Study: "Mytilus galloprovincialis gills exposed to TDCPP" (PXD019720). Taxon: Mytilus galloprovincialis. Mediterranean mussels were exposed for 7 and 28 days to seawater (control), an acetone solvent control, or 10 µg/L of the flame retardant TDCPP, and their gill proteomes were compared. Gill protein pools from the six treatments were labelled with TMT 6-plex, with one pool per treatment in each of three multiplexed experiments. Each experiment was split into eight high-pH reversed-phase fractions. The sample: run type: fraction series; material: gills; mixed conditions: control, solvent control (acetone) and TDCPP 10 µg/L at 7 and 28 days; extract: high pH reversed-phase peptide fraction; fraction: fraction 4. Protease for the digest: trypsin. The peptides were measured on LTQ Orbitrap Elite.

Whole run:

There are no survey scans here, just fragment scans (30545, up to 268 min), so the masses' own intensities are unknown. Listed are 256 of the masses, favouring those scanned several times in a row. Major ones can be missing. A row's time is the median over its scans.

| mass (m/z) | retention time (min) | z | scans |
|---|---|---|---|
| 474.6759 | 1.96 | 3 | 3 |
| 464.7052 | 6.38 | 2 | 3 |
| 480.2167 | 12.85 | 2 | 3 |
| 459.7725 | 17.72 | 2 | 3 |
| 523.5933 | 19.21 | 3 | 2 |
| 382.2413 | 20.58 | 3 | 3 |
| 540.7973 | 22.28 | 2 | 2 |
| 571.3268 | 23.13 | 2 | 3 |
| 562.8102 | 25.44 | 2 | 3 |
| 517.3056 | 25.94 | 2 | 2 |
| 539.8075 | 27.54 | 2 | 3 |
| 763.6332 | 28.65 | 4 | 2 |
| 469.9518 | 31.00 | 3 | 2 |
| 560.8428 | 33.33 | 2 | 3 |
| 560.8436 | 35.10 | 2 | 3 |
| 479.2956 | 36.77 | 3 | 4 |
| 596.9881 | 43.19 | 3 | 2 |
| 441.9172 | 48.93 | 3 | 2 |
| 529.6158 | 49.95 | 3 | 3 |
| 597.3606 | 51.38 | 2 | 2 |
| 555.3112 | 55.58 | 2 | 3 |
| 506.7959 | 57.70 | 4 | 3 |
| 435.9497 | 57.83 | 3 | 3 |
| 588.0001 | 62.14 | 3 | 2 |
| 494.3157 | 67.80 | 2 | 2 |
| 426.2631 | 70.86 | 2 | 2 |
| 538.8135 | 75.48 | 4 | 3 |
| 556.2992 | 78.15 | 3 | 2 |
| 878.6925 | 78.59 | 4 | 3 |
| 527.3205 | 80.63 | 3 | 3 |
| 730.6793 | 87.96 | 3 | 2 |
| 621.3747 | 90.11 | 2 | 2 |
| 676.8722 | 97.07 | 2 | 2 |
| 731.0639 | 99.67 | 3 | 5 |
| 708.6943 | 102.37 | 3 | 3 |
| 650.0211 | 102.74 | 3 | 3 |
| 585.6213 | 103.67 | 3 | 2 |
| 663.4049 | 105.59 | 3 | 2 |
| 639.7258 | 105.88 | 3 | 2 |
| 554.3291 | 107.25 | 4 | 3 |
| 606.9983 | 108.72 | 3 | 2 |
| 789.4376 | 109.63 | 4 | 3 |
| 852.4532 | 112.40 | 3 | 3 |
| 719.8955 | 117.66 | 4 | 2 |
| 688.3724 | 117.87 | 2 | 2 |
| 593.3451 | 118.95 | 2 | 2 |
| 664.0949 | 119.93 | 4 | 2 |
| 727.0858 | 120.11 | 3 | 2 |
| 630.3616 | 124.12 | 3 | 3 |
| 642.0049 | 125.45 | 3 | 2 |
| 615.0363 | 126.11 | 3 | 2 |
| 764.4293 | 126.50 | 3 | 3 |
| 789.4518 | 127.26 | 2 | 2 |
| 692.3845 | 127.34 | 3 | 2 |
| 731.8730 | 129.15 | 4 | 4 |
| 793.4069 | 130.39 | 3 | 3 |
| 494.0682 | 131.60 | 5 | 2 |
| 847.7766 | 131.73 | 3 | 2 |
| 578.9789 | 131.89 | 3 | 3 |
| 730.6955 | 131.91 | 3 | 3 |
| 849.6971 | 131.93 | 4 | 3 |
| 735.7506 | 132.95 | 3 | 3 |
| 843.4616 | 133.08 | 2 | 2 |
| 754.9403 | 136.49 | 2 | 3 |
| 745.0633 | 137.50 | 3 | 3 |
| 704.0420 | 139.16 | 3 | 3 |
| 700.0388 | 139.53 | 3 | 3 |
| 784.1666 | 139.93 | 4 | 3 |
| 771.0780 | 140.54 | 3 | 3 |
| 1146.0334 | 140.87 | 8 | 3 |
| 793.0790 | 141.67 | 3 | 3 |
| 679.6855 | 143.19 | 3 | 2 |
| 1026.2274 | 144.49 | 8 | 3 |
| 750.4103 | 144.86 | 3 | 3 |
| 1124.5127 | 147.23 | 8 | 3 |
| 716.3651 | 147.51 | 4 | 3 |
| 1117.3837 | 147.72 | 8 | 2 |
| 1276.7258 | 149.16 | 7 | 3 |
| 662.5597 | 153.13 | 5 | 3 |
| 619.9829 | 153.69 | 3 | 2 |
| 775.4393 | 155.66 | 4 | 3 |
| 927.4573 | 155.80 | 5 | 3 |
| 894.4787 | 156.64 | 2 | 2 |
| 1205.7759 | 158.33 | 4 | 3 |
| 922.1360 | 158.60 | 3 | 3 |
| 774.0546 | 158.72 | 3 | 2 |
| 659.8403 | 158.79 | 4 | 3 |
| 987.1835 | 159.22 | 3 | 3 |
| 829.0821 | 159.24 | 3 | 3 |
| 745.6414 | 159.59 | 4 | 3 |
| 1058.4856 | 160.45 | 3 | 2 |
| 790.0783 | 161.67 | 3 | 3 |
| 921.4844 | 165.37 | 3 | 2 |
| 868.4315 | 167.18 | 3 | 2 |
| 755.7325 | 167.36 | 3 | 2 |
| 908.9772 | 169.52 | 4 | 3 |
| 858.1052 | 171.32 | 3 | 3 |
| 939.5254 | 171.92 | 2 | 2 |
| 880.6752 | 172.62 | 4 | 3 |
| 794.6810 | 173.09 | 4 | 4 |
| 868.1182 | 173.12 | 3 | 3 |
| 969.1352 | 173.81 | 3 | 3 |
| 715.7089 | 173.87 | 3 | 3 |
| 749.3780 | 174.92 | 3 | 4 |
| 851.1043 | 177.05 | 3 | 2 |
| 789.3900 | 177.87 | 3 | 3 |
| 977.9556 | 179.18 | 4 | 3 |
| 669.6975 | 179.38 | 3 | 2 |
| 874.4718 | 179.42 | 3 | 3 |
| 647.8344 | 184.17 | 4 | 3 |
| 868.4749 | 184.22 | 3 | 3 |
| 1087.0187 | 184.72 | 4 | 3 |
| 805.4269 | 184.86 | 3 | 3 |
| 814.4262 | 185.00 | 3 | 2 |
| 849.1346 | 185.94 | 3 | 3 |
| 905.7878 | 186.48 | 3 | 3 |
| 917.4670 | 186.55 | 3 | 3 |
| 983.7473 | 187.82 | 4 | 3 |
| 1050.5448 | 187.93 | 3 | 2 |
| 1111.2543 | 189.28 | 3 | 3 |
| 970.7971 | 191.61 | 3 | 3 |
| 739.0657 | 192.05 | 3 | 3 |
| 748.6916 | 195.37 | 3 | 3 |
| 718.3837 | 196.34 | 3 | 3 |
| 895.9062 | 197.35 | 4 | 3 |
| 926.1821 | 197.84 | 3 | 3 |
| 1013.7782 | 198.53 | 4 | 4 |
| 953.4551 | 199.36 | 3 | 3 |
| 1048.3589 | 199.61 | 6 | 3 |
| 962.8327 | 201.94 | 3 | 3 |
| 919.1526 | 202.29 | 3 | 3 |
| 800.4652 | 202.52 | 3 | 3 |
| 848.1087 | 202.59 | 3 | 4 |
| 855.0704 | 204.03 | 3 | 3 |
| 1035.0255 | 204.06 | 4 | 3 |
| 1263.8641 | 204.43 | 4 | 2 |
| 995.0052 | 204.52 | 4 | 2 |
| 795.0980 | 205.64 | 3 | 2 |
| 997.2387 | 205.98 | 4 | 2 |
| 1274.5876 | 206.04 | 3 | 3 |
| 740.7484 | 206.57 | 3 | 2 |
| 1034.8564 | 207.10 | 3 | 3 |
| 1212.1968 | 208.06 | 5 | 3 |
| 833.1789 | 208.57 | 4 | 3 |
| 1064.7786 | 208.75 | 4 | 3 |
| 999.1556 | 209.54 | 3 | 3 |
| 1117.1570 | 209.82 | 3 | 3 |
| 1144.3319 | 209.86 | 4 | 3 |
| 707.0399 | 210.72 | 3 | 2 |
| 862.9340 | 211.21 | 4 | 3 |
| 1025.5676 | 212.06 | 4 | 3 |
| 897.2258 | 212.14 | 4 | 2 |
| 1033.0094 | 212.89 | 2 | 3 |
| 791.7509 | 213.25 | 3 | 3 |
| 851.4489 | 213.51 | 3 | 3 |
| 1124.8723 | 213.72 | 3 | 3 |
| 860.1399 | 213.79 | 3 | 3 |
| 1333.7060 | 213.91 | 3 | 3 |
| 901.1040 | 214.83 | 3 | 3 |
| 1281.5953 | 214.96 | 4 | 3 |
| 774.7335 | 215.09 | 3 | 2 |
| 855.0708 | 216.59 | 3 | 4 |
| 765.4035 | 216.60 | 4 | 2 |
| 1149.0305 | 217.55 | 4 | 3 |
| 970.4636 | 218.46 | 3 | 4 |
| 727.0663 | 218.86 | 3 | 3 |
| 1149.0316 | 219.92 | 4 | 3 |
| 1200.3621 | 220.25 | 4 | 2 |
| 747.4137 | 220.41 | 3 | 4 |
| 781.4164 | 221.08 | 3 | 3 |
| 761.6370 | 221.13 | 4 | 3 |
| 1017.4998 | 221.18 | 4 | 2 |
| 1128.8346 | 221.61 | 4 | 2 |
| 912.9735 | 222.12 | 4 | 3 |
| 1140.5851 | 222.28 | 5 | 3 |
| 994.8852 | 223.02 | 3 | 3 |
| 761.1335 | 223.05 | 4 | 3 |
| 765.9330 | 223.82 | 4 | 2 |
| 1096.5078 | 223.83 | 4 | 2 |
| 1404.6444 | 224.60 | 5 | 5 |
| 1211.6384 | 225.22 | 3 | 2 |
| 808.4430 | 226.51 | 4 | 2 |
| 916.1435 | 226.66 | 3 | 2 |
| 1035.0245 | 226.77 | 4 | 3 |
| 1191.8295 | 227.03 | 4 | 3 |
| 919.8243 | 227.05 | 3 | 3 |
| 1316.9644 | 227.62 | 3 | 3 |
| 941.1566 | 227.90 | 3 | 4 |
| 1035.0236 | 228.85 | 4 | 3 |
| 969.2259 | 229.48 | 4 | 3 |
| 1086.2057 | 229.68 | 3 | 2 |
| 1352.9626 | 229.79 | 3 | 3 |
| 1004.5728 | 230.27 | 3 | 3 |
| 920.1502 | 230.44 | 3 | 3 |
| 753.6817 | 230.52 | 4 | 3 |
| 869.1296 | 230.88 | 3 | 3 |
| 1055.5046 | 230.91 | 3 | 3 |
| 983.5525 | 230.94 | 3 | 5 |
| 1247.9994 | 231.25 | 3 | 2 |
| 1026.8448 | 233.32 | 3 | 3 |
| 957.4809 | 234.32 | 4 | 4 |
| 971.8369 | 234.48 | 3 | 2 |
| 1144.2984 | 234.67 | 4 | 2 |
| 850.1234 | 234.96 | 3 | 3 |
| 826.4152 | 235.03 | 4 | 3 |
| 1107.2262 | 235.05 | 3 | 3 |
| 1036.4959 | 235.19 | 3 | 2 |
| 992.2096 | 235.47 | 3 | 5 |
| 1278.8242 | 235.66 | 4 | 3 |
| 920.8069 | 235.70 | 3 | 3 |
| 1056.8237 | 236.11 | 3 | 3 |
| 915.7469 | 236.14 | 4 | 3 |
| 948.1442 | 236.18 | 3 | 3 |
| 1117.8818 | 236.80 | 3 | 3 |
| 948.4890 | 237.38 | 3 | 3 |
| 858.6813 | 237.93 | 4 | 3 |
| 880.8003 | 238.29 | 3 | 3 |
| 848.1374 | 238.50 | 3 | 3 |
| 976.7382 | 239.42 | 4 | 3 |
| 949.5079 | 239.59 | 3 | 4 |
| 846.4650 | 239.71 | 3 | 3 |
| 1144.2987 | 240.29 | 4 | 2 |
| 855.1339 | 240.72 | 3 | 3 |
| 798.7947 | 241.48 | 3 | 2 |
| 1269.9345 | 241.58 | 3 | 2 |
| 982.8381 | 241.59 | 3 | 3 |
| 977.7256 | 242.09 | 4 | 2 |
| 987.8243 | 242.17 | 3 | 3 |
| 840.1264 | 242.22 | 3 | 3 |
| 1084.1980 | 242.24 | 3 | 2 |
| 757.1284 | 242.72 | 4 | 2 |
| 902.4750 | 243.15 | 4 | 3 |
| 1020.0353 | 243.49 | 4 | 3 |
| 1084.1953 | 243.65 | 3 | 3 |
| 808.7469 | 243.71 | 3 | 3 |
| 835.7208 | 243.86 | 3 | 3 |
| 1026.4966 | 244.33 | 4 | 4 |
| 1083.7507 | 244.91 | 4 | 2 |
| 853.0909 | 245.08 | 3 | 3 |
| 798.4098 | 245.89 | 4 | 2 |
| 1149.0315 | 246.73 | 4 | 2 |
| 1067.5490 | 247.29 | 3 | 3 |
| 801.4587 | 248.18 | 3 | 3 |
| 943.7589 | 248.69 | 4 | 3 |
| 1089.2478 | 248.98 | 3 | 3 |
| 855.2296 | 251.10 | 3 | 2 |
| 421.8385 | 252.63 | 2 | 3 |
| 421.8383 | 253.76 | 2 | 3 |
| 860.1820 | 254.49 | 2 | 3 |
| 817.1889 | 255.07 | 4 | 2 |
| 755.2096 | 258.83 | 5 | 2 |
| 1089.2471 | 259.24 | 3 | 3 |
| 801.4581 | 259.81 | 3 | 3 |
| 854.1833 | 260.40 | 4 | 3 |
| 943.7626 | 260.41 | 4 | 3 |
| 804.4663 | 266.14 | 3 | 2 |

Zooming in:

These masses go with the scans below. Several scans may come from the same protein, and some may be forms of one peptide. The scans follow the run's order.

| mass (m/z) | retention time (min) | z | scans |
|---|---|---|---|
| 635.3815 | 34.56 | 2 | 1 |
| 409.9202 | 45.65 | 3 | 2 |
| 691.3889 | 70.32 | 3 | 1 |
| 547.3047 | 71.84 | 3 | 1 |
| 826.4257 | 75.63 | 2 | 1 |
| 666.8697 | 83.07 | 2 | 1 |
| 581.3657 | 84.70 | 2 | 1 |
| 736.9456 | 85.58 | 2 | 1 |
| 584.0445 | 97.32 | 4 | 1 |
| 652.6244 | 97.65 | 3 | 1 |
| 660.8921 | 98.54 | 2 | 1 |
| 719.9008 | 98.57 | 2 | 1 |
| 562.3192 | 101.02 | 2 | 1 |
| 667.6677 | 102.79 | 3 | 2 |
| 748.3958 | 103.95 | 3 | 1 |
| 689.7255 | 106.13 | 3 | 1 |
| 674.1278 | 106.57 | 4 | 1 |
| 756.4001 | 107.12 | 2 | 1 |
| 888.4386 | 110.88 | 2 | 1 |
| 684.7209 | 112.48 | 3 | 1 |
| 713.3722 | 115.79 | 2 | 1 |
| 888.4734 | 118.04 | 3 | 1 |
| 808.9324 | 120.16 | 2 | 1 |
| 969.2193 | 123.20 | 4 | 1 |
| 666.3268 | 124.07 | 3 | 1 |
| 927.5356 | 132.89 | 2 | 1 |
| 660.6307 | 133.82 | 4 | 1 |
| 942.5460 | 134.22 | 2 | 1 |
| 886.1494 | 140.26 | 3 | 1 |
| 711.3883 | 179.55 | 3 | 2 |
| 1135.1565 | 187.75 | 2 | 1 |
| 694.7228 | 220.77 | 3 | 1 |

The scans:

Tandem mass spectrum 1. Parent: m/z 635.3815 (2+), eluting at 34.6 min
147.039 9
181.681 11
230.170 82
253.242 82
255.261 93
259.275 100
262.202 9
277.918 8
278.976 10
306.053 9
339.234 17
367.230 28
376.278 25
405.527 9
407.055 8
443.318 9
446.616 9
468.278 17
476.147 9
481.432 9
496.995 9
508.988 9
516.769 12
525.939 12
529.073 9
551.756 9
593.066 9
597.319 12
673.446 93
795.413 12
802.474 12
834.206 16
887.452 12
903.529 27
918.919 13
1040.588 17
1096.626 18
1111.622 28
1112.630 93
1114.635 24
What each peak is:
376.28,y1 +K[TMT6plex]
673.45,y4 +PTV
802.47,y5 +E
903.53,y6 +T
367.23,b1 +[TMT6plex]-H
468.28,b2 +T
597.32,b3 +E
795.41,b5 +PT
339.23,a1
230.17,cleaved tag
Peptide call: [TMT6plex]-HTEPTVK[TMT6plex]
Certainty: high, 95%
Other candidates: none found
Protein: Thymosin beta (MGAL_10B004180, A0A8B6DFA7)

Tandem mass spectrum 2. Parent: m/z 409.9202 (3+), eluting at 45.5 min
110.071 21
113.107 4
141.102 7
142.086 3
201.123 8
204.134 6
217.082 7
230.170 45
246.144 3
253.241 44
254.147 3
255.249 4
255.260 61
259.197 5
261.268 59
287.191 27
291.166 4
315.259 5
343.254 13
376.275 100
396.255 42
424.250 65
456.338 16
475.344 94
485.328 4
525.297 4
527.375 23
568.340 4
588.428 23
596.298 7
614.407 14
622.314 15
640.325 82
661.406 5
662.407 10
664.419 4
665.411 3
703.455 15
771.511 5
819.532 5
What each peak is:
376.28,y1 +K[TMT6plex]
475.34,y2 +V
588.43,y3 +I
703.46,y4 +D
287.19,b1 +[TMT6plex]-G
424.25,b2 +H
525.30,b3 +T
640.33,b4 +D
254.15,b3-H2O²⁺
622.31,b4-H2O
259.20,a1
396.26,a2
217.08,internal-TD
110.07,immonium H
230.17,cleaved tag
Peptide call: [TMT6plex]-GHTDIVK[TMT6plex]
Certainty: high, 95%
Other candidates: none found
Protein: CARD domain-containing protein (MGAL_10B015405, A0A8B6CGR1)

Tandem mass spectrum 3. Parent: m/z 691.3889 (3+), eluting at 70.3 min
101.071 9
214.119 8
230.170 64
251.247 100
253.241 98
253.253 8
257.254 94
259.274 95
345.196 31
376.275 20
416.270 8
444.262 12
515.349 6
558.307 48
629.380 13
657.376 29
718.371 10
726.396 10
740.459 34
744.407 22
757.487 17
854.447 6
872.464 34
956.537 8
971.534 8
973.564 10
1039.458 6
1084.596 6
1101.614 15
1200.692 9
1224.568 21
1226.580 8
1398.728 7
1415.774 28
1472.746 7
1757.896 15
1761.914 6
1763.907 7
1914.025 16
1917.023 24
What each peak is:
376.28,y1 +K[TMT6plex]
757.49,y4 +PQR
973.56,y6 +SE
1101.61,y7 +Q
1200.69,y8 +V
1415.77,y10 +SQ
345.20,b1 +[TMT6plex]-D
444.26,b2 +V
558.31,b3 +N
657.38,b4 +V
744.41,b5 +S
872.46,b6 +Q
971.53,b7 +V
515.35,y2-NH3
740.46,y4-NH3
956.54,y6-NH3
1084.60,y7-NH3
726.40,b5-H2O
854.45,b6-H2O
416.27,a2
629.38,a4
101.07,immonium Q
230.17,cleaved tag
Peptide call: [TMT6plex]-DVNVSQVQSEPQRK[TMT6plex]
Certainty: very high, 99%
Other candidates: none found
Protein: Ubiquinol-cytochrome c reductase iron-sulfur subunit (MGAL_10B082079, A0A8B6CGQ6)

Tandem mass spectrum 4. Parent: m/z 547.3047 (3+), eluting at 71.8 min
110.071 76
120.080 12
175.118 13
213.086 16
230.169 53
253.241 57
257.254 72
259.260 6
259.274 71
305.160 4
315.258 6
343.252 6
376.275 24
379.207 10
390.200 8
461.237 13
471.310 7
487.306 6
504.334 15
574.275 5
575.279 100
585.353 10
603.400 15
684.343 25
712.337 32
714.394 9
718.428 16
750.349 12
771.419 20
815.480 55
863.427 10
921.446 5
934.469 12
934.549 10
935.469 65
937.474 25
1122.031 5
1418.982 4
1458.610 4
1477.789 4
What each peak is:
376.28,y1 +K[TMT6plex]
504.33,y2 +Q
603.40,y3 +V
718.43,y4 +D
815.48,y5 +P
390.20,b1 +[TMT6plex]-C[Carbamidomethyl]
461.24,b2 +A
575.28,b3 +N
712.34,b4 +H
487.31,y2-NH3
684.34,a4
110.07,immonium H
230.17,cleaved tag
Peptide call: [TMT6plex]-C[Carbamidomethyl]ANHLPDVQK[TMT6plex]
Certainty: very high, 99%
Other candidates: none found
Protein: Drebrin-like protein (MGAL_10B017490, A0A8B6H197)

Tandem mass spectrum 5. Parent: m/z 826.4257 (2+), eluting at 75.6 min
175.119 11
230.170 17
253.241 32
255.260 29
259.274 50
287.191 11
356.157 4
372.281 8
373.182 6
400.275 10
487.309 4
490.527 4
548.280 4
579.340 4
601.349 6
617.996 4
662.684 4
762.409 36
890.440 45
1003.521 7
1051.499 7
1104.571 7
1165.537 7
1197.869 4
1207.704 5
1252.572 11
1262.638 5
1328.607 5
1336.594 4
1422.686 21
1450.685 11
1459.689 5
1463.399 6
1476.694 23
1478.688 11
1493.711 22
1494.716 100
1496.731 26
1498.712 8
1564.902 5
What each peak is:
175.12,y1 +R
548.28,y5
762.41,y7 +LT
1051.50,y10 +SSD
1165.54,y11 +N
1252.57,y12 +S
287.19,b1 +[TMT6plex]-G
400.28,b2 +L
487.31,b3 +S
601.35,b4 +N
890.44,b7 +SSD
1003.52,b8 +L
1104.57,b9 +T
1262.64,b11 +SA
373.18,y3-NH3
372.28,a2
230.17,cleaved tag
Peptide call: [TMT6plex]-GLSNSSDLTSATNR
Certainty: very high, 99%
Other candidates: none found
Protein: Uncharacterized protein (MGAL_10B006584, A0A8B6BZ76)

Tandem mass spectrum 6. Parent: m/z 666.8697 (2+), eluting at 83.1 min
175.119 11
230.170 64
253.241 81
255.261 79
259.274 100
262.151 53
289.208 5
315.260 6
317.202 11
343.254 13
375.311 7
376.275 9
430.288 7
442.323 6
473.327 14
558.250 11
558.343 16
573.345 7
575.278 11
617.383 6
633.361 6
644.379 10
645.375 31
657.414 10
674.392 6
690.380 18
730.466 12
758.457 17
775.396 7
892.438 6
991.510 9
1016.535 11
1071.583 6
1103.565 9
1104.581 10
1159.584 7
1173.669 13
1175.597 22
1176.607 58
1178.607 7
What each peak is:
175.12,y1 +R
262.15,y2 +S
575.28,y5 +PTD
775.40,y7 +SL
1016.54,y9 +LQ
317.20,b1 +[TMT6plex]-S
430.29,b2 +L
558.34,b3 +Q
645.38,b4 +S
758.46,b5 +L
1071.58,b8 +PTD
558.25,y5-NH3
289.21,a1
617.38,a4
730.47,a5
230.17,cleaved tag
Peptide call: [TMT6plex]-SLQSLPTDSR
Certainty: very high, 99%
Other candidates: none found
Protein: Pericentriolar material 1 protein (MGAL_10B075933, A0A8B6DK06)

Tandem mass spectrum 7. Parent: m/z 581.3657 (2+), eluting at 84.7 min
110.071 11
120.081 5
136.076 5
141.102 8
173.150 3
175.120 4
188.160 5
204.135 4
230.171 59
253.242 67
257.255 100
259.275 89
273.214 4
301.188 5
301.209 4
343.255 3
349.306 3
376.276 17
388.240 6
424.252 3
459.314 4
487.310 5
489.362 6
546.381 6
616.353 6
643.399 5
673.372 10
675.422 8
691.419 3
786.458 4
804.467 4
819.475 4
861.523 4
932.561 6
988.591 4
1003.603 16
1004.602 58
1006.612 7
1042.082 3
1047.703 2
What each peak is:
376.28,y1 +K[TMT6plex]
489.36,y2 +L
546.38,y3 +G
675.42,y4 +E
861.52,y6 +SV
301.21,b1 +[TMT6plex]-A
388.24,b2 +S
487.31,b3 +V
616.35,b4 +E
673.37,b5 +G
786.46,b6 +L
273.21,a1
459.31,a3
230.17,cleaved tag
Peptide call: [TMT6plex]-ASVEGLK[TMT6plex]
Certainty: high, 85%
Other candidates: none found
Protein: Signal transducer and activator of transcription 5B (MGAL_10B093427, A0A8B6GJB8)

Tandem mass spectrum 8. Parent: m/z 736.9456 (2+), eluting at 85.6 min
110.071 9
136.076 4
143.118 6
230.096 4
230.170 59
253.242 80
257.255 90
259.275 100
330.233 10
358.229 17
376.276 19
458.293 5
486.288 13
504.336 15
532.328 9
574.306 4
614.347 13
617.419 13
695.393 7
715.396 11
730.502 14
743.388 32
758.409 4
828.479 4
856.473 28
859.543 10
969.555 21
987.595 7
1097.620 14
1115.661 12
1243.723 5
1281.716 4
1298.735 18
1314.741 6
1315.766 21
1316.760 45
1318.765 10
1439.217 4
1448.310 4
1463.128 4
What each peak is:
376.28,y1 +K[TMT6plex]
504.34,y2 +Q
617.42,y3 +L
730.50,y4 +L
859.54,y5 +E
987.60,y6 +Q
1115.66,y7 +Q
358.23,b1 +[TMT6plex]-Q
486.29,b2 +Q
614.35,b3 +Q
743.39,b4 +E
856.47,b5 +L
969.56,b6 +L
1097.62,b7 +Q
330.23,a1
458.29,a2
715.40,a4
828.48,a5
230.17,cleaved tag
Peptide call: [TMT6plex]-QQQELLQK[TMT6plex]
Certainty: very high, 99%
Other candidates: none found
Protein: Pericentriolar material 1 protein (MGAL_10B075933, A0A8B6DK06)

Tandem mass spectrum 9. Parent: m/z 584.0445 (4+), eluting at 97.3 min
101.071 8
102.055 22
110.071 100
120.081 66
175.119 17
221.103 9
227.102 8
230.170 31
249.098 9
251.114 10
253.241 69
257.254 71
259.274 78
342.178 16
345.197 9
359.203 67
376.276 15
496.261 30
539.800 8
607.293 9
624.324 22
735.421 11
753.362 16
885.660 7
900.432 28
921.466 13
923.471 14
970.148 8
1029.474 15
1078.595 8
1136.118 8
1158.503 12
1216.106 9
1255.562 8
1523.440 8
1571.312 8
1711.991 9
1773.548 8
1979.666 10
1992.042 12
What each peak is:
175.12,y1 +R
359.20,y3 +PS
496.26,y4 +H
624.32,y5 +Q
753.36,y6 +E
900.43,y7 +F
1029.47,y8 +E
1158.50,y9 +E
1255.56,y10 +P
345.20,b1 +[TMT6plex]-D
1078.60,b6
539.80,b6²⁺
342.18,y3-NH3
607.29,y5-NH3
227.10,internal-PE
101.07,immonium Q
102.06,immonium E
110.07,immonium H
120.08,immonium F
230.17,cleaved tag
Peptide call: [TMT6plex]-DGGK[TMT6plex]FDPEEFEQHPSR
Certainty: very high, 99%
Other candidates: none found
Protein: Alpha-aminoadipic semialdehyde synthase (MGAL_10B066586, A0A8B6BGG4)

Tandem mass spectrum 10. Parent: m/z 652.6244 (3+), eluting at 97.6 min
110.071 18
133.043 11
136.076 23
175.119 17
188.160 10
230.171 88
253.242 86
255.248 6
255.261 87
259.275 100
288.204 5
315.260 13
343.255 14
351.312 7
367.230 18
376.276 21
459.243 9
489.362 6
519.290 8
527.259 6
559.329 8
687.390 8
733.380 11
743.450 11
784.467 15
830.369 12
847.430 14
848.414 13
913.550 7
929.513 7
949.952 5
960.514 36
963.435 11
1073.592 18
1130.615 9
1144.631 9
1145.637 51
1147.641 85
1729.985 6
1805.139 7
What each peak is:
175.12,y1 +R
288.20,y2 +I
733.38,y5 +C[Carbamidomethyl]VW
848.41,y6 +D
963.44,y7 +D
367.23,b1 +[TMT6plex]-H
527.26,b2 +C[Carbamidomethyl]
830.37,b5 +STD
110.07,immonium H
133.04,immonium C(cam)
136.08,immonium Y
230.17,cleaved tag
Peptide call: [TMT6plex]-HC[Carbamidomethyl]STDYDDC[Carbamidomethyl]VWIR
Certainty: high, 90%
Other candidates: none found
Protein: Fibronectin type-III domain-containing protein (MGAL_10B021011, A0A8B6GZ64)

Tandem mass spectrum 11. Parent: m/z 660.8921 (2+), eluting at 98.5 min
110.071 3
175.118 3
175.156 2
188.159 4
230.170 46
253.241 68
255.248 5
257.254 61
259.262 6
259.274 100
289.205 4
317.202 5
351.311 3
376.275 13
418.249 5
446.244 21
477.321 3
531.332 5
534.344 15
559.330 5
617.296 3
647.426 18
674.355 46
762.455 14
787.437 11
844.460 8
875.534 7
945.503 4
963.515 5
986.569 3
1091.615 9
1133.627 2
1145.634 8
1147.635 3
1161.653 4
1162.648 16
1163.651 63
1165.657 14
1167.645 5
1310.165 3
What each peak is:
376.28,y1 +K[TMT6plex]
477.32,y2 +T
534.34,y3 +G
647.43,y4 +L
762.46,y5 +D
875.53,y6 +I
317.20,b1 +[TMT6plex]-S
446.24,b2 +E
559.33,b3 +I
674.36,b4 +D
787.44,b5 +L
844.46,b6 +G
945.50,b7 +T
986.57,y7-H2O
289.21,a1
418.25,a2
531.33,a3
230.17,cleaved tag
Peptide call: [TMT6plex]-SEIDLGTK[TMT6plex]
Certainty: very high, 99%
Other candidates: none found
Protein: Receptor-interacting serine/threonine-protein kinase 5 (MGAL_10B022199, A0A8B6D3Z5)

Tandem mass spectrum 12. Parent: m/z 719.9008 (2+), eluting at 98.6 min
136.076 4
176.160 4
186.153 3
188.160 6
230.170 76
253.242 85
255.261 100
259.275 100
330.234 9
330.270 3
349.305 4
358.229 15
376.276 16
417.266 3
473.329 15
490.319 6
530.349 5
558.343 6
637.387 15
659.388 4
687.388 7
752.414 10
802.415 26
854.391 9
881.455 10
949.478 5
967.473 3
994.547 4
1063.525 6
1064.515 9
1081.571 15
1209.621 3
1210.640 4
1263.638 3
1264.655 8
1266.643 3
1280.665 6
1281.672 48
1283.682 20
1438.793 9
What each peak is:
376.28,y1 +K[TMT6plex]
490.32,y2 +N
637.39,y3 +F
752.41,y4 +D
881.46,y5 +E
994.55,y6 +I
1081.57,y7 +S
358.23,b1 +[TMT6plex]-Q
558.34,b3 +SI
687.39,b4 +E
802.42,b5 +D
949.48,b6 +F
1063.53,b7 +N
330.23,a1
417.27,a2
530.35,a3
659.39,a4
1438.79,parent
230.17,cleaved tag
Peptide call: [TMT6plex]-QSIEDFNK[TMT6plex]
Certainty: very high, 99%
Other candidates: none found
Protein: Thymosin beta (MGAL_10B004180, A0A8B6DFA7)

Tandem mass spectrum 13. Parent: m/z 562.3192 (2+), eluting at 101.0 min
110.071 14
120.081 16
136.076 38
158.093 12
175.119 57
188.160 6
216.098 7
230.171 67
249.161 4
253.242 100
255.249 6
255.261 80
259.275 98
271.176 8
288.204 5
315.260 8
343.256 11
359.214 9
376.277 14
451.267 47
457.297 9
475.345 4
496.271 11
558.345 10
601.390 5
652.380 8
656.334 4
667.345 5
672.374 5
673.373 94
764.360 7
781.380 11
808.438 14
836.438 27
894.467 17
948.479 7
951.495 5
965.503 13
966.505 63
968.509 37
What each peak is:
175.12,y1 +R
288.20,y2 +L
451.27,y3 +Y
667.35,y5 +TD
781.38,y6 +N
343.26,b1 +[TMT6plex]-L
457.30,b2 +N
558.35,b3 +T
673.37,b4 +D
836.44,b5 +Y
158.09,y1-NH3
271.18,y2-NH3
764.36,y6-NH3
315.26,a1
808.44,a5
136.08,immonium Y
230.17,cleaved tag
Peptide call: [TMT6plex]-LNTDYLR
Certainty: high, 90%
Other candidates: none found
Protein: Pericentriolar material 1 protein (MGAL_10B075933, A0A8B6DK06)

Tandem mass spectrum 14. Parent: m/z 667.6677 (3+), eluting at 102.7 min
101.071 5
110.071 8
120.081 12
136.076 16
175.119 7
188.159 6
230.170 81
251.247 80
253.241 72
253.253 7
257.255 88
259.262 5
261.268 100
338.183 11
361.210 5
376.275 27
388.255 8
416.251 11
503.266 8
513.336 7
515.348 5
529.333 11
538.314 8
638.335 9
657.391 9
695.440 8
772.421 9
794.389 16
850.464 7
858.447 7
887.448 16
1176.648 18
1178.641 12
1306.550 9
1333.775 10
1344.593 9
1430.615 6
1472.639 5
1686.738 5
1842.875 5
What each peak is:
376.28,y1 +K[TMT6plex]
695.44,y3 +YR
1344.59,y9
1472.64,y10 +Q
416.25,b1 +[TMT6plex]-W
529.33,b2 +L
657.39,b3 +Q
772.42,b4 +D
887.45,b5 +D
1306.55,b9
515.35,y2-NH3
850.46,y5-NH3
388.26,a1
101.07,immonium Q
136.08,immonium Y
230.17,cleaved tag
Peptide call: [TMT6plex]-WLQDDC[Carbamidomethyl]SGDYRK[TMT6plex]
Certainty: very high, 99%
Other candidates: none found
Protein: Annexin (MGAL_10B023205, A0A8B6D3G0)

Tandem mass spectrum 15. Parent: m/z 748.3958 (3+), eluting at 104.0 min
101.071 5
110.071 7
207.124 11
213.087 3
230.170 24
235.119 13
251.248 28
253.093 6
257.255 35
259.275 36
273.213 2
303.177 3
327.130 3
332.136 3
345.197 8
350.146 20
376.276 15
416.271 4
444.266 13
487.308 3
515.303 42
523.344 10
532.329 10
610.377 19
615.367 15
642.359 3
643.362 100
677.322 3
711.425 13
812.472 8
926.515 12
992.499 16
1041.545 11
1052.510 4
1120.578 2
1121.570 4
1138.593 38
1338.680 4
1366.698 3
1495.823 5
What each peak is:
376.28,y1 +K[TMT6plex]
523.34,y2 +F
610.38,y3 +S
711.43,y4 +T
812.47,y5 +T
926.52,y6 +N
1041.55,y7 +D
1138.59,y8 +P
1366.70,y10 +DL
345.20,b1 +[TMT6plex]-D
444.27,b2 +V
515.30,b3 +A
643.36,b4 +Q
992.50,b7 +PHD
1120.58,y8-H2O
1121.57,y8-NH3
416.27,a2
487.31,a3
615.37,a4
207.12,internal-PH-CO
213.09,internal-PD
235.12,internal-PH
253.09,internal-HD
327.13,internal-PDN
350.15,internal-PHD
101.07,immonium Q
110.07,immonium H
230.17,cleaved tag
Peptide call: [TMT6plex]-DVAQPHDLPDNTTSFK[TMT6plex]
Certainty: very high, 99%
Other candidates: none found
Protein: Heterogeneous nuclear ribonucleoprotein L (MGAL_10B087621, A0A8B6DVD9)

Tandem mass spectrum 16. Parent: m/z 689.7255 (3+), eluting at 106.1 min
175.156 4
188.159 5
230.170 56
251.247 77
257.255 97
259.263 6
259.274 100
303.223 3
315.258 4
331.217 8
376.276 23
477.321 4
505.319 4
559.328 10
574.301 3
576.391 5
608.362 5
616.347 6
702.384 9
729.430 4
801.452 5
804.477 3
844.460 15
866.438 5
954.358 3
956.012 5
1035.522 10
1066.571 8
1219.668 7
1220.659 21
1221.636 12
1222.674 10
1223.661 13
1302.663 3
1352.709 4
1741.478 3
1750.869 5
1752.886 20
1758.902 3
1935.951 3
What each peak is:
376.28,y1 +K[TMT6plex]
477.32,y2 +T
608.36,y3 +M
866.44,y5 +EE
331.22,b1 +[TMT6plex]-T
559.33,b3 +LD
729.43,b5 +AV
844.46,b6 +D
303.22,a1
230.17,cleaved tag
Peptide call: [TMT6plex]-TLDAVDK[TMT6plex]EEMTK[TMT6plex]
Certainty: high, 90%
Other candidates: none found
Protein: Receptor-interacting serine/threonine-protein kinase 5 (MGAL_10B022199, A0A8B6D3Z5)

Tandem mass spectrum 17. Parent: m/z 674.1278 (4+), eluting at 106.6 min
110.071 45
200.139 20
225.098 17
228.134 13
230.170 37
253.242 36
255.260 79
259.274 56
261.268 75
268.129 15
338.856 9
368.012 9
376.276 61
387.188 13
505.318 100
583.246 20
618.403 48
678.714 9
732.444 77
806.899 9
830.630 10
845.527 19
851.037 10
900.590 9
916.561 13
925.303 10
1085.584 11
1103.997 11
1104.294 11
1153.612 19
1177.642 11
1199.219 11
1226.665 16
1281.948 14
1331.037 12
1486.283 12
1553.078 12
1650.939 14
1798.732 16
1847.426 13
What each peak is:
376.28,y1 +K[TMT6plex]
505.32,y2 +E
618.40,y3 +L
732.44,y4 +N
845.53,y5 +I
916.56,y6 +A
225.10,b2 +HS
583.25,b5 +QTE
1153.61,b8 +VK[TMT6plex]N
200.14,internal-IN-CO
228.13,internal-IN
110.07,immonium H
230.17,cleaved tag
Peptide call: HSQTEVK[TMT6plex]NPLPSTEAINLEK[TMT6plex]
Certainty: high, 90%
Other candidates: none found
Protein: Thymosin beta (MGAL_10B004180, A0A8B6DFA7)

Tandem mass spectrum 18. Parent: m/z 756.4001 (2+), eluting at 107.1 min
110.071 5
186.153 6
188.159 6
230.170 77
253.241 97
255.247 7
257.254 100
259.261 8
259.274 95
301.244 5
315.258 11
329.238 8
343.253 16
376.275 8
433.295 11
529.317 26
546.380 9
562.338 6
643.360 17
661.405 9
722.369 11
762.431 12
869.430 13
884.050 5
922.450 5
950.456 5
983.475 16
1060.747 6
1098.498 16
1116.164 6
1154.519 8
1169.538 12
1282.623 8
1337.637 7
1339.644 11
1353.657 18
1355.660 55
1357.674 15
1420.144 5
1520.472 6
What each peak is:
376.28,y1 +K[TMT6plex]
433.30,y2 +G
562.34,y3 +E
722.37,y4 +C[Carbamidomethyl]
869.43,y5 +F
983.48,y6 +N
1098.50,y7 +D
1169.54,y8 +A
343.25,b1 +[TMT6plex]-L
529.32,b3 +AD
643.36,b4 +N
950.46,b6 +FC[Carbamidomethyl]
315.26,a1
230.17,cleaved tag
Peptide call: [TMT6plex]-LADNFC[Carbamidomethyl]EGK[TMT6plex]
Certainty: very high, 99%
Other candidates: none found
Protein: ESCRT-I complex subunit VPS37 (MGAL_10B049368, A0A8B6BI96)

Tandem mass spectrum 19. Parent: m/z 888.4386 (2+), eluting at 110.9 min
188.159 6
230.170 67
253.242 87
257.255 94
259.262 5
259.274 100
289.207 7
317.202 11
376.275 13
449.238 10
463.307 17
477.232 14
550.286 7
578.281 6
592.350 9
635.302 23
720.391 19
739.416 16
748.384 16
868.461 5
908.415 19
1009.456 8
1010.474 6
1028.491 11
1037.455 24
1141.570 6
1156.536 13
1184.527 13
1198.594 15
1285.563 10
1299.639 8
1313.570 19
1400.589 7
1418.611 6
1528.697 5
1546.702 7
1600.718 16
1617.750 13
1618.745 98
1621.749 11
What each peak is:
376.28,y1 +K[TMT6plex]
463.31,y2 +S
592.35,y3 +E
739.42,y4 +F
868.46,y5 +E
1028.49,y6 +C[Carbamidomethyl]
1141.57,y7 +L
1198.59,y8 +G
1299.64,y9 +T
317.20,b1 +[TMT6plex]-S
477.23,b2 +C[Carbamidomethyl]
578.28,b3 +T
635.30,b4 +G
748.38,b5 +L
908.42,b6 +C[Carbamidomethyl]
1037.46,b7 +E
1184.53,b8 +F
1313.57,b9 +E
1400.59,b10 +S
1010.47,y6-H2O
289.21,a1
449.24,a2
550.29,a3
720.39,a5
1009.46,a7
1156.54,a8
230.17,cleaved tag
Peptide call: [TMT6plex]-SC[Carbamidomethyl]TGLC[Carbamidomethyl]EFESK[TMT6plex]
Certainty: very high, 99%
Other candidates: none found
Protein: Heterogeneous nuclear ribonucleoprotein L (MGAL_10B087621, A0A8B6DVD9)

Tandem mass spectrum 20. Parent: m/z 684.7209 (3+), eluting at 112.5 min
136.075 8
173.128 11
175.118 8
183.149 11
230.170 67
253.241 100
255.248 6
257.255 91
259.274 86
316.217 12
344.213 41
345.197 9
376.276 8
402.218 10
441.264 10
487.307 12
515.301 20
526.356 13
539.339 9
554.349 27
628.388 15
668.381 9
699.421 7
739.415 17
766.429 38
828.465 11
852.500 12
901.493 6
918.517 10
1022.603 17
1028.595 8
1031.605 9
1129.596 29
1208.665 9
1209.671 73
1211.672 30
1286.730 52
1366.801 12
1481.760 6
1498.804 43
What each peak is:
175.12,y1 +R
918.52,y5
1031.61,y6 +I
1286.73,y9 +PSA
1498.80,y11 +PD
344.21,b1 +[TMT6plex]-N
441.26,b2 +P
554.35,b3 +L
766.43,b5 +PD
901.49,y5-NH3
316.22,a1
526.36,a3
230.17,cleaved tag
Peptide call: [TMT6plex]-NPLPDPSAIEQEK[TMT6plex]R
Certainty: very high, 99%
Other candidates: none found
Protein: a variant or close relative of Thymosin beta (MGAL_10B004180, A0A8B6DFA7)

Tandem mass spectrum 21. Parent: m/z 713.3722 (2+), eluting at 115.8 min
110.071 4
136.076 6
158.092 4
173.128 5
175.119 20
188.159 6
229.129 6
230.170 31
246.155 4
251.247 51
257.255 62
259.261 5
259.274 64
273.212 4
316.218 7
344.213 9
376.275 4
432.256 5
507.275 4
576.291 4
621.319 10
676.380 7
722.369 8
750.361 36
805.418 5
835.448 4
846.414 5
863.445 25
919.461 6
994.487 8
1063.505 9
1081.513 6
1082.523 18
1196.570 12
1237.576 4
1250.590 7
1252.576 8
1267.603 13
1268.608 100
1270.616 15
What each peak is:
175.12,y1 +R
246.16,y2 +A
432.26,y4 +SV
676.38,y6 +LM
805.42,y7 +E
919.46,y8 +N
1082.52,y9 +Y
344.21,b1 +[TMT6plex]-N
507.28,b2 +Y
621.32,b3 +N
750.36,b4 +E
863.45,b5 +L
994.49,b6 +M
1081.51,b7 +S
158.09,y1-NH3
229.13,y2-NH3
846.41,b5-NH3
1063.51,b7-H2O
316.22,a1
722.37,a4
835.45,a5
136.08,immonium Y
230.17,cleaved tag
Peptide call: [TMT6plex]-NYNELMSVAR
Certainty: very high, 99%
Other candidates: none found
Protein: Collagen, type XVIII, alpha (MGAL_10B039461, A0A8B6F802)

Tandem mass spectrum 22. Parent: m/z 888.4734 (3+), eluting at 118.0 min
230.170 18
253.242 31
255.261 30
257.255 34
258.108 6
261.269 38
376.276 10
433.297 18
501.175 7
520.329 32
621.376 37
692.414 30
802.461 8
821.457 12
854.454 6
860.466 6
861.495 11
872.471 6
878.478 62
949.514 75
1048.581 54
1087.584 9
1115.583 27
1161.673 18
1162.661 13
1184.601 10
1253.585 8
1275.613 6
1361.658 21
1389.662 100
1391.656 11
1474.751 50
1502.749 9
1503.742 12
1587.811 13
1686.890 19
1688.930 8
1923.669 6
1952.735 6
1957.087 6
What each peak is:
376.28,y1 +K[TMT6plex]
433.30,y2 +G
520.33,y3 +S
621.38,y4 +T
692.41,y5 +A
821.46,y6 +E
878.48,y7 +G
949.51,y8 +A
1048.58,y9 +V
1161.67,y10 +L
802.46,b5
1115.58,b8 +SPE
1275.61,b9 +C[Carbamidomethyl]
1389.66,b10 +N
1502.75,b11 +I
860.47,y7-H2O
872.47,b6-NH3
1474.75,a11
258.11,internal-AGE
501.18,internal-PEC[Carbamidomethyl]N
230.17,cleaved tag
1503.74,b11 iso1
Peptide call: [TMT6plex]-RSELSSPEC[Carbamidomethyl]NILVAGEATSGK[TMT6plex]
Certainty: very high, 99%
Other candidates: none found
Protein: Receptor-interacting serine/threonine-protein kinase 5 (MGAL_10B022199, A0A8B6D3Z5)

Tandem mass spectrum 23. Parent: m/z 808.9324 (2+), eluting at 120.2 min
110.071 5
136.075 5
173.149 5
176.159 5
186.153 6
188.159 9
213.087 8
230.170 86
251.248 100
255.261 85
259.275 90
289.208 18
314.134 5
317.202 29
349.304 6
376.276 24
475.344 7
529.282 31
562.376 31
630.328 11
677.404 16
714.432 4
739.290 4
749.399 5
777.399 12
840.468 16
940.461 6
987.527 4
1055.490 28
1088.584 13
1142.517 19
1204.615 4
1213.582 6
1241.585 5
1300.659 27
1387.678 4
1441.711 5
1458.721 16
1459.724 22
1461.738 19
What each peak is:
376.28,y1 +K[TMT6plex]
475.34,y2 +V
562.38,y3 +S
677.40,y4 +D
840.47,y5 +Y
987.53,y6 +F
1088.58,y7 +T
1300.66,y9 +PD
317.20,b1 +[TMT6plex]-S
529.28,b3 +PD
630.33,b4 +T
777.40,b5 +F
940.46,b6 +Y
1055.49,b7 +D
1142.52,b8 +S
1241.59,b9 +V
289.21,a1
749.40,a5
314.13,internal-PDT
739.29,internal-PDTFYD
136.08,immonium Y
230.17,cleaved tag
Peptide call: [TMT6plex]-SPDTFYDSVK[TMT6plex]
Certainty: very high, 99%
Other candidates: none found
Protein: Alpha-aminoadipic semialdehyde synthase (MGAL_10B066586, A0A8B6BGG4)

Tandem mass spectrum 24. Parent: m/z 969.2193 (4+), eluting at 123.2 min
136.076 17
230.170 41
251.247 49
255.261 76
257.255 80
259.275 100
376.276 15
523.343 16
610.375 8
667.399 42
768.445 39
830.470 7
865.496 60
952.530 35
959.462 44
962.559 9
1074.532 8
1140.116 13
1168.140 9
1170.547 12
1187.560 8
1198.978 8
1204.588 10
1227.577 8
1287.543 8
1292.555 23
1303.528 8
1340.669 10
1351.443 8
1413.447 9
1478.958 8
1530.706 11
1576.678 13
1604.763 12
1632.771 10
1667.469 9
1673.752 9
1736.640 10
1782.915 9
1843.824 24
What each peak is:
376.28,y1 +K[TMT6plex]
523.34,y2 +F
610.38,y3 +S
667.40,y4 +G
768.45,y5 +T
865.50,y6 +P
952.53,y7 +S
1227.58,y9 +C[Carbamidomethyl]D
1673.75,y13
1204.59,b8
1530.71,b10 +YY
1187.56,b8-NH3
136.08,immonium Y
230.17,cleaved tag
Peptide call: [TMT6plex]-DRPPYVSC[Carbamidomethyl]YYTPDK[TMT6plex]TSEEC[Carbamidomethyl]DSPTGSFK[TMT6plex]
Certainty: high, 90%
Other candidates: none found
Protein: Uncharacterized protein (MGAL_10B044265, A0A8B6BHE2)

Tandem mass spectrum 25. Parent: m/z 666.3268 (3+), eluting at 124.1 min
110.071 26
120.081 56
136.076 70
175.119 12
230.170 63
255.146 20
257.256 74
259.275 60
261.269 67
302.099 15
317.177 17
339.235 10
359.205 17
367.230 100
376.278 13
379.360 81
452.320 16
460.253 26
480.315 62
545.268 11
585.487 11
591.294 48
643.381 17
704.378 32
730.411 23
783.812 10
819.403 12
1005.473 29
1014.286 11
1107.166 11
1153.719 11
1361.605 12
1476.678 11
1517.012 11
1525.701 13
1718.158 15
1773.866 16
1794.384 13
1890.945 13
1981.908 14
What each peak is:
175.12,y1 +R
359.21,y3 +SP
460.25,y4 +T
591.29,y5 +M
704.38,y6 +I
819.40,y7 +D
1005.47,y9 +GE
367.23,b1 +[TMT6plex]-H
480.32,b2 +I
643.38,b3 +Y
730.41,b4 +S
255.15,y2-NH3
339.24,a1
452.32,a2
302.10,internal-DGE
110.07,immonium H
120.08,immonium F
136.08,immonium Y
230.17,cleaved tag
Peptide call: [TMT6plex]-HIYSFDGEDIMTSPR
Certainty: very high, 99%
Other candidates: none found
Protein: Collagen, type XVIII, alpha (MGAL_10B039461, A0A8B6F802)

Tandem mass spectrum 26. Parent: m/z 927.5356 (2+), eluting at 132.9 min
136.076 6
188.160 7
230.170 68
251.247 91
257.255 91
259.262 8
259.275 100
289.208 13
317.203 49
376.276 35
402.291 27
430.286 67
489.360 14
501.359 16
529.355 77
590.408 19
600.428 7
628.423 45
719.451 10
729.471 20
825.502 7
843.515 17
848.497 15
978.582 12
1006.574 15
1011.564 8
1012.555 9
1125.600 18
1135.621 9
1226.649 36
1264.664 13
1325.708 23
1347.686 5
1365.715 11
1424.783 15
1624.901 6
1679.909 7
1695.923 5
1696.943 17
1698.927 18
What each peak is:
376.28,y1 +K[TMT6plex]
489.36,y2 +I
590.41,y3 +T
719.45,y4 +E
848.50,y5 +E
1011.56,y6 +Y
1125.60,y7 +N
1226.65,y8 +T
1325.71,y9 +V
1424.78,y10 +V
317.20,b1 +[TMT6plex]-S
430.29,b2 +I
529.36,b3 +V
628.42,b4 +V
729.47,b5 +T
843.52,b6 +N
1006.57,b7 +Y
1135.62,b8 +E
1264.66,b9 +E
1365.72,b10 +T
825.50,b6-H2O
289.21,a1
402.29,a2
501.36,a3
600.43,a4
978.58,a7
136.08,immonium Y
230.17,cleaved tag
Peptide call: [TMT6plex]-SIVVTNYEETIK[TMT6plex]
Certainty: very high, 99%
Other candidates: none found
Protein: 4-hydroxyphenylpyruvate dioxygenase (MGAL_10B086676, A0A8B6BF89)

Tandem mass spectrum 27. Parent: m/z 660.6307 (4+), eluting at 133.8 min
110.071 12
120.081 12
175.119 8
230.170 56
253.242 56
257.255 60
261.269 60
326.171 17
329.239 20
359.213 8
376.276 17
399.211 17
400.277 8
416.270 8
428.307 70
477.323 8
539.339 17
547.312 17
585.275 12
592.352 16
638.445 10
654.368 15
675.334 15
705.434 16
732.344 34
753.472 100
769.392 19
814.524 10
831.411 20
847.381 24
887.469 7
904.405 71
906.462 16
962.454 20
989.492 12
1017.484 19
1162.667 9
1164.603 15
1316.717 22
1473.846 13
What each peak is:
376.28,y1 +K[TMT6plex]
539.34,y2 +Y
654.37,y3 +D
769.39,y4 +D
1473.85,y8
329.24,b1 +[TMT6plex]-V
428.31,b2 +V
638.45,b4 +PI
753.47,b5 +D
326.17,internal-PID
110.07,immonium H
230.17,cleaved tag
Peptide call: [TMT6plex]-VVPIDIANDPIK[TMT6plex]HDDYK[TMT6plex]
Certainty: very high, 99%
Other candidates: none found
Protein: Phosphatidylinositol transfer protein N-terminal domain-containing protein (MGAL_10B017931, A0A8B6HP84)

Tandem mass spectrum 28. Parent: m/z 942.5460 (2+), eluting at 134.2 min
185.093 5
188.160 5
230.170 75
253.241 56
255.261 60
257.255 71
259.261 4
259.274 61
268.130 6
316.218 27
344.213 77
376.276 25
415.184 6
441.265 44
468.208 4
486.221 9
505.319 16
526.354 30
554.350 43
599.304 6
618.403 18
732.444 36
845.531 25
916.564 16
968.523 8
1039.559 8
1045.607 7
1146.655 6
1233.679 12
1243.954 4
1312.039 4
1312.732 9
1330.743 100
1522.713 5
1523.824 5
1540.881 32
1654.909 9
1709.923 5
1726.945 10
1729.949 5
Against scan 17, this peptide measures about 809.40 Da lighter. Recurring here: scan 17's y1, y2, y3, y4, y5 and y6. Shifted by that mass: scan 17's b8 to 344.21 (b1 here).
What each peak is:
376.28,y1 +K[TMT6plex]
505.32,y2 +E
618.40,y3 +L
732.44,y4 +N
845.53,y5 +I
916.56,y6 +A
1045.61,y7 +E
1146.66,y8 +T
1233.68,y9 +S
1330.74,y10 +P
1540.88,y12 +PL
344.21,b1 +[TMT6plex]-N
441.27,b2 +P
554.35,b3 +L
968.52,b7
1039.56,b8 +A
1312.73,y10-H2O
316.22,a1
526.35,a3
185.09,internal-PS
415.18,internal-PSTE
486.22,internal-PSTEA
599.30,internal-PSTEAI
230.17,cleaved tag
Peptide call: [TMT6plex]-NPLPSTEAINLEK[TMT6plex]
Certainty: very high, 99%
Other candidates: none found
Protein: Thymosin beta (MGAL_10B004180, A0A8B6DFA7)

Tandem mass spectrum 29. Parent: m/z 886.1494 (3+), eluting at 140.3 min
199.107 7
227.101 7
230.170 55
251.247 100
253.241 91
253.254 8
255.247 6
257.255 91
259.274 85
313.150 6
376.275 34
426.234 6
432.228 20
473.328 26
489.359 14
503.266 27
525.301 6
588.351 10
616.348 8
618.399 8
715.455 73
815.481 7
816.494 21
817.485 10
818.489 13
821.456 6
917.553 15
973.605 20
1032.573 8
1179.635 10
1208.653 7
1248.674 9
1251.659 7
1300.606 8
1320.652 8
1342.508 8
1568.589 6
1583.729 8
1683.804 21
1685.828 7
What each peak is:
376.28,y1 +K[TMT6plex]
489.36,y2 +I
618.40,y3 +E
715.46,y4 +P
816.49,y5 +T
917.55,y6 +T
1032.57,y7 +D
1179.64,y8 +F
432.23,b2 +[TMT6plex]-SD
503.27,b3 +A
616.35,b4 +I
973.61,b5 +K[TMT6plex]
588.35,a4
230.17,cleaved tag
Peptide call: [TMT6plex]-SDAIK[TMT6plex]PYEDFDTTPEIK[TMT6plex]
Certainty: very high, 99%
Other candidates: none found
Protein: Alpha-aminoadipic semialdehyde synthase (MGAL_10B066586, A0A8B6BGG4)

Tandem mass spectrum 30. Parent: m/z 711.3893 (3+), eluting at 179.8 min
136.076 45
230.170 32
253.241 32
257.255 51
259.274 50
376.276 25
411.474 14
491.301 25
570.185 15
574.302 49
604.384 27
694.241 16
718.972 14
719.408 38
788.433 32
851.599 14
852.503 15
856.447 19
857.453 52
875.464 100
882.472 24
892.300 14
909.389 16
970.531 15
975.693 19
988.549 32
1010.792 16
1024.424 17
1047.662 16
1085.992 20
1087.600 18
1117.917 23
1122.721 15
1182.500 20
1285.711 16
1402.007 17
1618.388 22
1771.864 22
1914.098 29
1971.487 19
What each peak is:
376.28,y1 +K[TMT6plex]
491.30,y2 +D
604.38,y3 +I
719.41,y4 +D
882.47,y5 +Y
574.30,b3 +[TMT6plex]-TQD
788.43,b5 +LT
875.46,b6 +S
988.55,b7 +I
857.45,b6-H2O
970.53,b7-H2O
136.08,immonium Y
230.17,cleaved tag
Peptide call: [TMT6plex]-TQDLTSIVYYDIDK[TMT6plex]
Certainty: very high, 99%
Other candidates: none found
Protein: Collagen, type XVIII, alpha (MGAL_10B039461, A0A8B6F802)

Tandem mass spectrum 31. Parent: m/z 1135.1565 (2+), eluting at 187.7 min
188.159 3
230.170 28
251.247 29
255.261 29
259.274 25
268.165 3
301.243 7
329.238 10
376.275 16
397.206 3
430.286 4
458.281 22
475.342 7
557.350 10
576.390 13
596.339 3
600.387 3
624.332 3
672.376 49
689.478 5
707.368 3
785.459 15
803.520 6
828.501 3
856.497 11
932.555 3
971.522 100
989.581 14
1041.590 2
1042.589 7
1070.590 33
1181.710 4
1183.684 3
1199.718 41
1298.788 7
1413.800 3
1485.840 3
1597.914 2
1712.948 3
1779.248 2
What each peak is:
376.28,y1 +K[TMT6plex]
475.34,y2 +V
576.39,y3 +T
689.48,y4 +L
803.52,y5 +N
932.56,y6 +E
989.58,y7 +G
1199.72,y9 +PI
1298.79,y10 +V
1413.80,y11 +D
1712.95,y14 +DLA
329.24,b1 +[TMT6plex]-V
458.28,b2 +E
557.35,b3 +V
672.38,b4 +D
785.46,b5 +L
856.50,b6 +A
971.52,b7 +D
1070.59,b8 +V
1181.71,y9-H2O
301.24,a1
430.29,a2
828.50,a6
1042.59,a8
268.17,internal-PIG
397.21,internal-PIGE
624.33,internal-PIGENL
230.17,cleaved tag
Peptide call: [TMT6plex]-VEVDLADVPIGENLTVK[TMT6plex]
Certainty: very high, 99%
Other candidates: none found
Protein: Ubiquinol-cytochrome c reductase iron-sulfur subunit (MGAL_10B082079, A0A8B6CGQ6)

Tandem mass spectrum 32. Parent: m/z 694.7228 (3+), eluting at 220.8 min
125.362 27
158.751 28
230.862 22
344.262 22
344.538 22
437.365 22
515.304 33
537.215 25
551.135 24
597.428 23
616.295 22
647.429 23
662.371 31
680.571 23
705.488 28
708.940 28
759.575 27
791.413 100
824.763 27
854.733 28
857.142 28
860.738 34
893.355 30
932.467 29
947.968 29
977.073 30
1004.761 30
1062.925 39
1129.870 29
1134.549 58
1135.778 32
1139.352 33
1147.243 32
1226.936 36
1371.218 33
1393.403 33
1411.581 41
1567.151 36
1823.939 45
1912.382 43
What each peak is:
515.30,b3 +[TMT6plex]-DVA
662.37,b4 +F
791.41,b5 +E
1134.55,b8 +VED
Peptide call: [TMT6plex]-DVAFEVEDLQAIFK[TMT6plex]
Certainty: high, 90%
Other candidates: none found
Protein: 4-hydroxyphenylpyruvate dioxygenase (MGAL_10B086676, A0A8B6BF89)

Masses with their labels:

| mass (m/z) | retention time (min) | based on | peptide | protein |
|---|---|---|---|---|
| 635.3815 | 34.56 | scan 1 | [TMT6plex]-HTEPTVK[TMT6plex] | Thymosin beta (A0A8B6DFA7) |
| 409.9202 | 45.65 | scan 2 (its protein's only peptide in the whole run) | [TMT6plex]-GHTDIVK[TMT6plex] | CARD domain-containing protein (A0A8B6CGR1) (rests on one peptide) |
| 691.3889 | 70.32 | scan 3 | [TMT6plex]-DVNVSQVQSEPQRK[TMT6plex] | Ubiquinol-cytochrome c reductase iron-sulfur subunit (A0A8B6CGQ6) |
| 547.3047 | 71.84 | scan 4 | [TMT6plex]-C[Carbamidomethyl]ANHLPDVQK[TMT6plex] | Drebrin-like protein (A0A8B6H197) |
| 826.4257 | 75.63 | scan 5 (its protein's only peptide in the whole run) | [TMT6plex]-GLSNSSDLTSATNR | Uncharacterized protein (A0A8B6BZ76) (rests on one peptide) |
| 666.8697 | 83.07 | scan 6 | [TMT6plex]-SLQSLPTDSR | Pericentriolar material 1 protein (A0A8B6DK06) |
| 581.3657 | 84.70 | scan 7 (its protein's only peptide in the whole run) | [TMT6plex]-ASVEGLK[TMT6plex] | Signal transducer and activator of transcription 5B (A0A8B6GJB8) (rests on one peptide) |
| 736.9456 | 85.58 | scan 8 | [TMT6plex]-QQQELLQK[TMT6plex] | Pericentriolar material 1 protein (A0A8B6DK06) |
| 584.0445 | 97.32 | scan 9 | [TMT6plex]-DGGK[TMT6plex]FDPEEFEQHPSR | Alpha-aminoadipic semialdehyde synthase (A0A8B6BGG4) |
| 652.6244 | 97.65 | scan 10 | [TMT6plex]-HC[Carbamidomethyl]STDYDDC[Carbamidomethyl]VWIR | Fibronectin type-III domain-containing protein (A0A8B6GZ64) |
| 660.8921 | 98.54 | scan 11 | [TMT6plex]-SEIDLGTK[TMT6plex] | Receptor-interacting serine/threonine-protein kinase 5 (A0A8B6D3Z5) |
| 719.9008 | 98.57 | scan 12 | [TMT6plex]-QSIEDFNK[TMT6plex] | Thymosin beta (A0A8B6DFA7) |
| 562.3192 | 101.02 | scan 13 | [TMT6plex]-LNTDYLR | Pericentriolar material 1 protein (A0A8B6DK06) |
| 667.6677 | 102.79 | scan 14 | [TMT6plex]-WLQDDC[Carbamidomethyl]SGDYRK[TMT6plex] | Annexin (A0A8B6D3G0) |
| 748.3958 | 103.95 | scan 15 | [TMT6plex]-DVAQPHDLPDNTTSFK[TMT6plex] | Heterogeneous nuclear ribonucleoprotein L (A0A8B6DVD9) |
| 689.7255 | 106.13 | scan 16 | [TMT6plex]-TLDAVDK[TMT6plex]EEMTK[TMT6plex] | Receptor-interacting serine/threonine-protein kinase 5 (A0A8B6D3Z5) |
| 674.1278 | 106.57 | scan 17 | HSQTEVK[TMT6plex]NPLPSTEAINLEK[TMT6plex] | Thymosin beta (A0A8B6DFA7) |
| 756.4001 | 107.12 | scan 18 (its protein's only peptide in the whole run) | [TMT6plex]-LADNFC[Carbamidomethyl]EGK[TMT6plex] | ESCRT-I complex subunit VPS37 (A0A8B6BI96) (rests on one peptide) |
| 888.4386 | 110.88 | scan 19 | [TMT6plex]-SC[Carbamidomethyl]TGLC[Carbamidomethyl]EFESK[TMT6plex] | Heterogeneous nuclear ribonucleoprotein L (A0A8B6DVD9) |
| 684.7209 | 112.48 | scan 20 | [TMT6plex]-NPLPDPSAIEQEK[TMT6plex]R | a variant or close relative of Thymosin beta (A0A8B6DFA7) |
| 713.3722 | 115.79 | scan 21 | [TMT6plex]-NYNELMSVAR | Collagen, type XVIII, alpha (A0A8B6F802) |
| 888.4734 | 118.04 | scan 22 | [TMT6plex]-RSELSSPEC[Carbamidomethyl]NILVAGEATSGK[TMT6plex] | Receptor-interacting serine/threonine-protein kinase 5 (A0A8B6D3Z5) |
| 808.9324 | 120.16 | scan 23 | [TMT6plex]-SPDTFYDSVK[TMT6plex] | Alpha-aminoadipic semialdehyde synthase (A0A8B6BGG4) |
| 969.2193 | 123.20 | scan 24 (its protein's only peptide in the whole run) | [TMT6plex]-DRPPYVSC[Carbamidomethyl]YYTPDK[TMT6plex]TSEEC[Carbamidomethyl]DSPTGSFK[TMT6plex] | Uncharacterized protein (A0A8B6BHE2) (rests on one peptide) |
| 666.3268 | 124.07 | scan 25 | [TMT6plex]-HIYSFDGEDIMTSPR | Collagen, type XVIII, alpha (A0A8B6F802) |
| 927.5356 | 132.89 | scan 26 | [TMT6plex]-SIVVTNYEETIK[TMT6plex] | 4-hydroxyphenylpyruvate dioxygenase (A0A8B6BF89) |
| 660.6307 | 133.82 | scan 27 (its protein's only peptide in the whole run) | [TMT6plex]-VVPIDIANDPIK[TMT6plex]HDDYK[TMT6plex] | Phosphatidylinositol transfer protein N-terminal domain-containing protein (A0A8B6HP84) (rests on one peptide) |
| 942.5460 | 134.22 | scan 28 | [TMT6plex]-NPLPSTEAINLEK[TMT6plex] | Thymosin beta (A0A8B6DFA7) |
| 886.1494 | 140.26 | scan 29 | [TMT6plex]-SDAIK[TMT6plex]PYEDFDTTPEIK[TMT6plex] | Alpha-aminoadipic semialdehyde synthase (A0A8B6BGG4) |
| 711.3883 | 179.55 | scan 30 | [TMT6plex]-TQDLTSIVYYDIDK[TMT6plex] | Collagen, type XVIII, alpha (A0A8B6F802) |
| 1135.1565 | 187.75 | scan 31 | [TMT6plex]-VEVDLADVPIGENLTVK[TMT6plex] | Ubiquinol-cytochrome c reductase iron-sulfur subunit (A0A8B6CGQ6) |
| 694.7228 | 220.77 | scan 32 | [TMT6plex]-DVAFEVEDLQAIFK[TMT6plex] | 4-hydroxyphenylpyruvate dioxygenase (A0A8B6BF89) |

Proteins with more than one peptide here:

- Scans 1, 12, 17, 20 and 28: 5 peptides of Thymosin beta (MGAL_10B004180, A0A8B6DFA7) or of its close relatives.
- Scans 3 and 31: 2 peptides of Ubiquinol-cytochrome c reductase iron-sulfur subunit (MGAL_10B082079, A0A8B6CGQ6). These scans cover residues 141-154 and 195-211 of its 317 residues.
- Scans 6, 8 and 13: 3 peptides of Pericentriolar material 1 protein (MGAL_10B075933, A0A8B6DK06). These scans cover residues 359-366, 1085-1094 and 1328-1334 of its 1646 residues.
- Scans 9, 23 and 29: 3 peptides of Alpha-aminoadipic semialdehyde synthase (MGAL_10B066586, A0A8B6BGG4). These scans cover residues 283-298, 438-454 and 789-798 of its 943 residues.
- Scans 11, 16 and 22: 3 peptides of Receptor-interacting serine/threonine-protein kinase 5 (MGAL_10B022199, A0A8B6D3Z5). These scans cover residues 118-138, 186-193 and 396-407 of its 965 residues.
- Scans 15 and 19: 2 peptides of Heterogeneous nuclear ribonucleoprotein L (MGAL_10B087621, A0A8B6DVD9). These scans cover residues 469-484 and 557-567 of its 628 residues.
- Scans 21, 25 and 30: 3 peptides of Collagen, type XVIII, alpha (MGAL_10B039461, A0A8B6F802). These scans cover residues 1105-1114, 1229-1242 and 1274-1288 of its 1712 residues.
- Scans 26 and 32: 2 peptides of 4-hydroxyphenylpyruvate dioxygenase (MGAL_10B086676, A0A8B6BF89). These scans cover residues 14-27 and 142-153 of its 297 residues.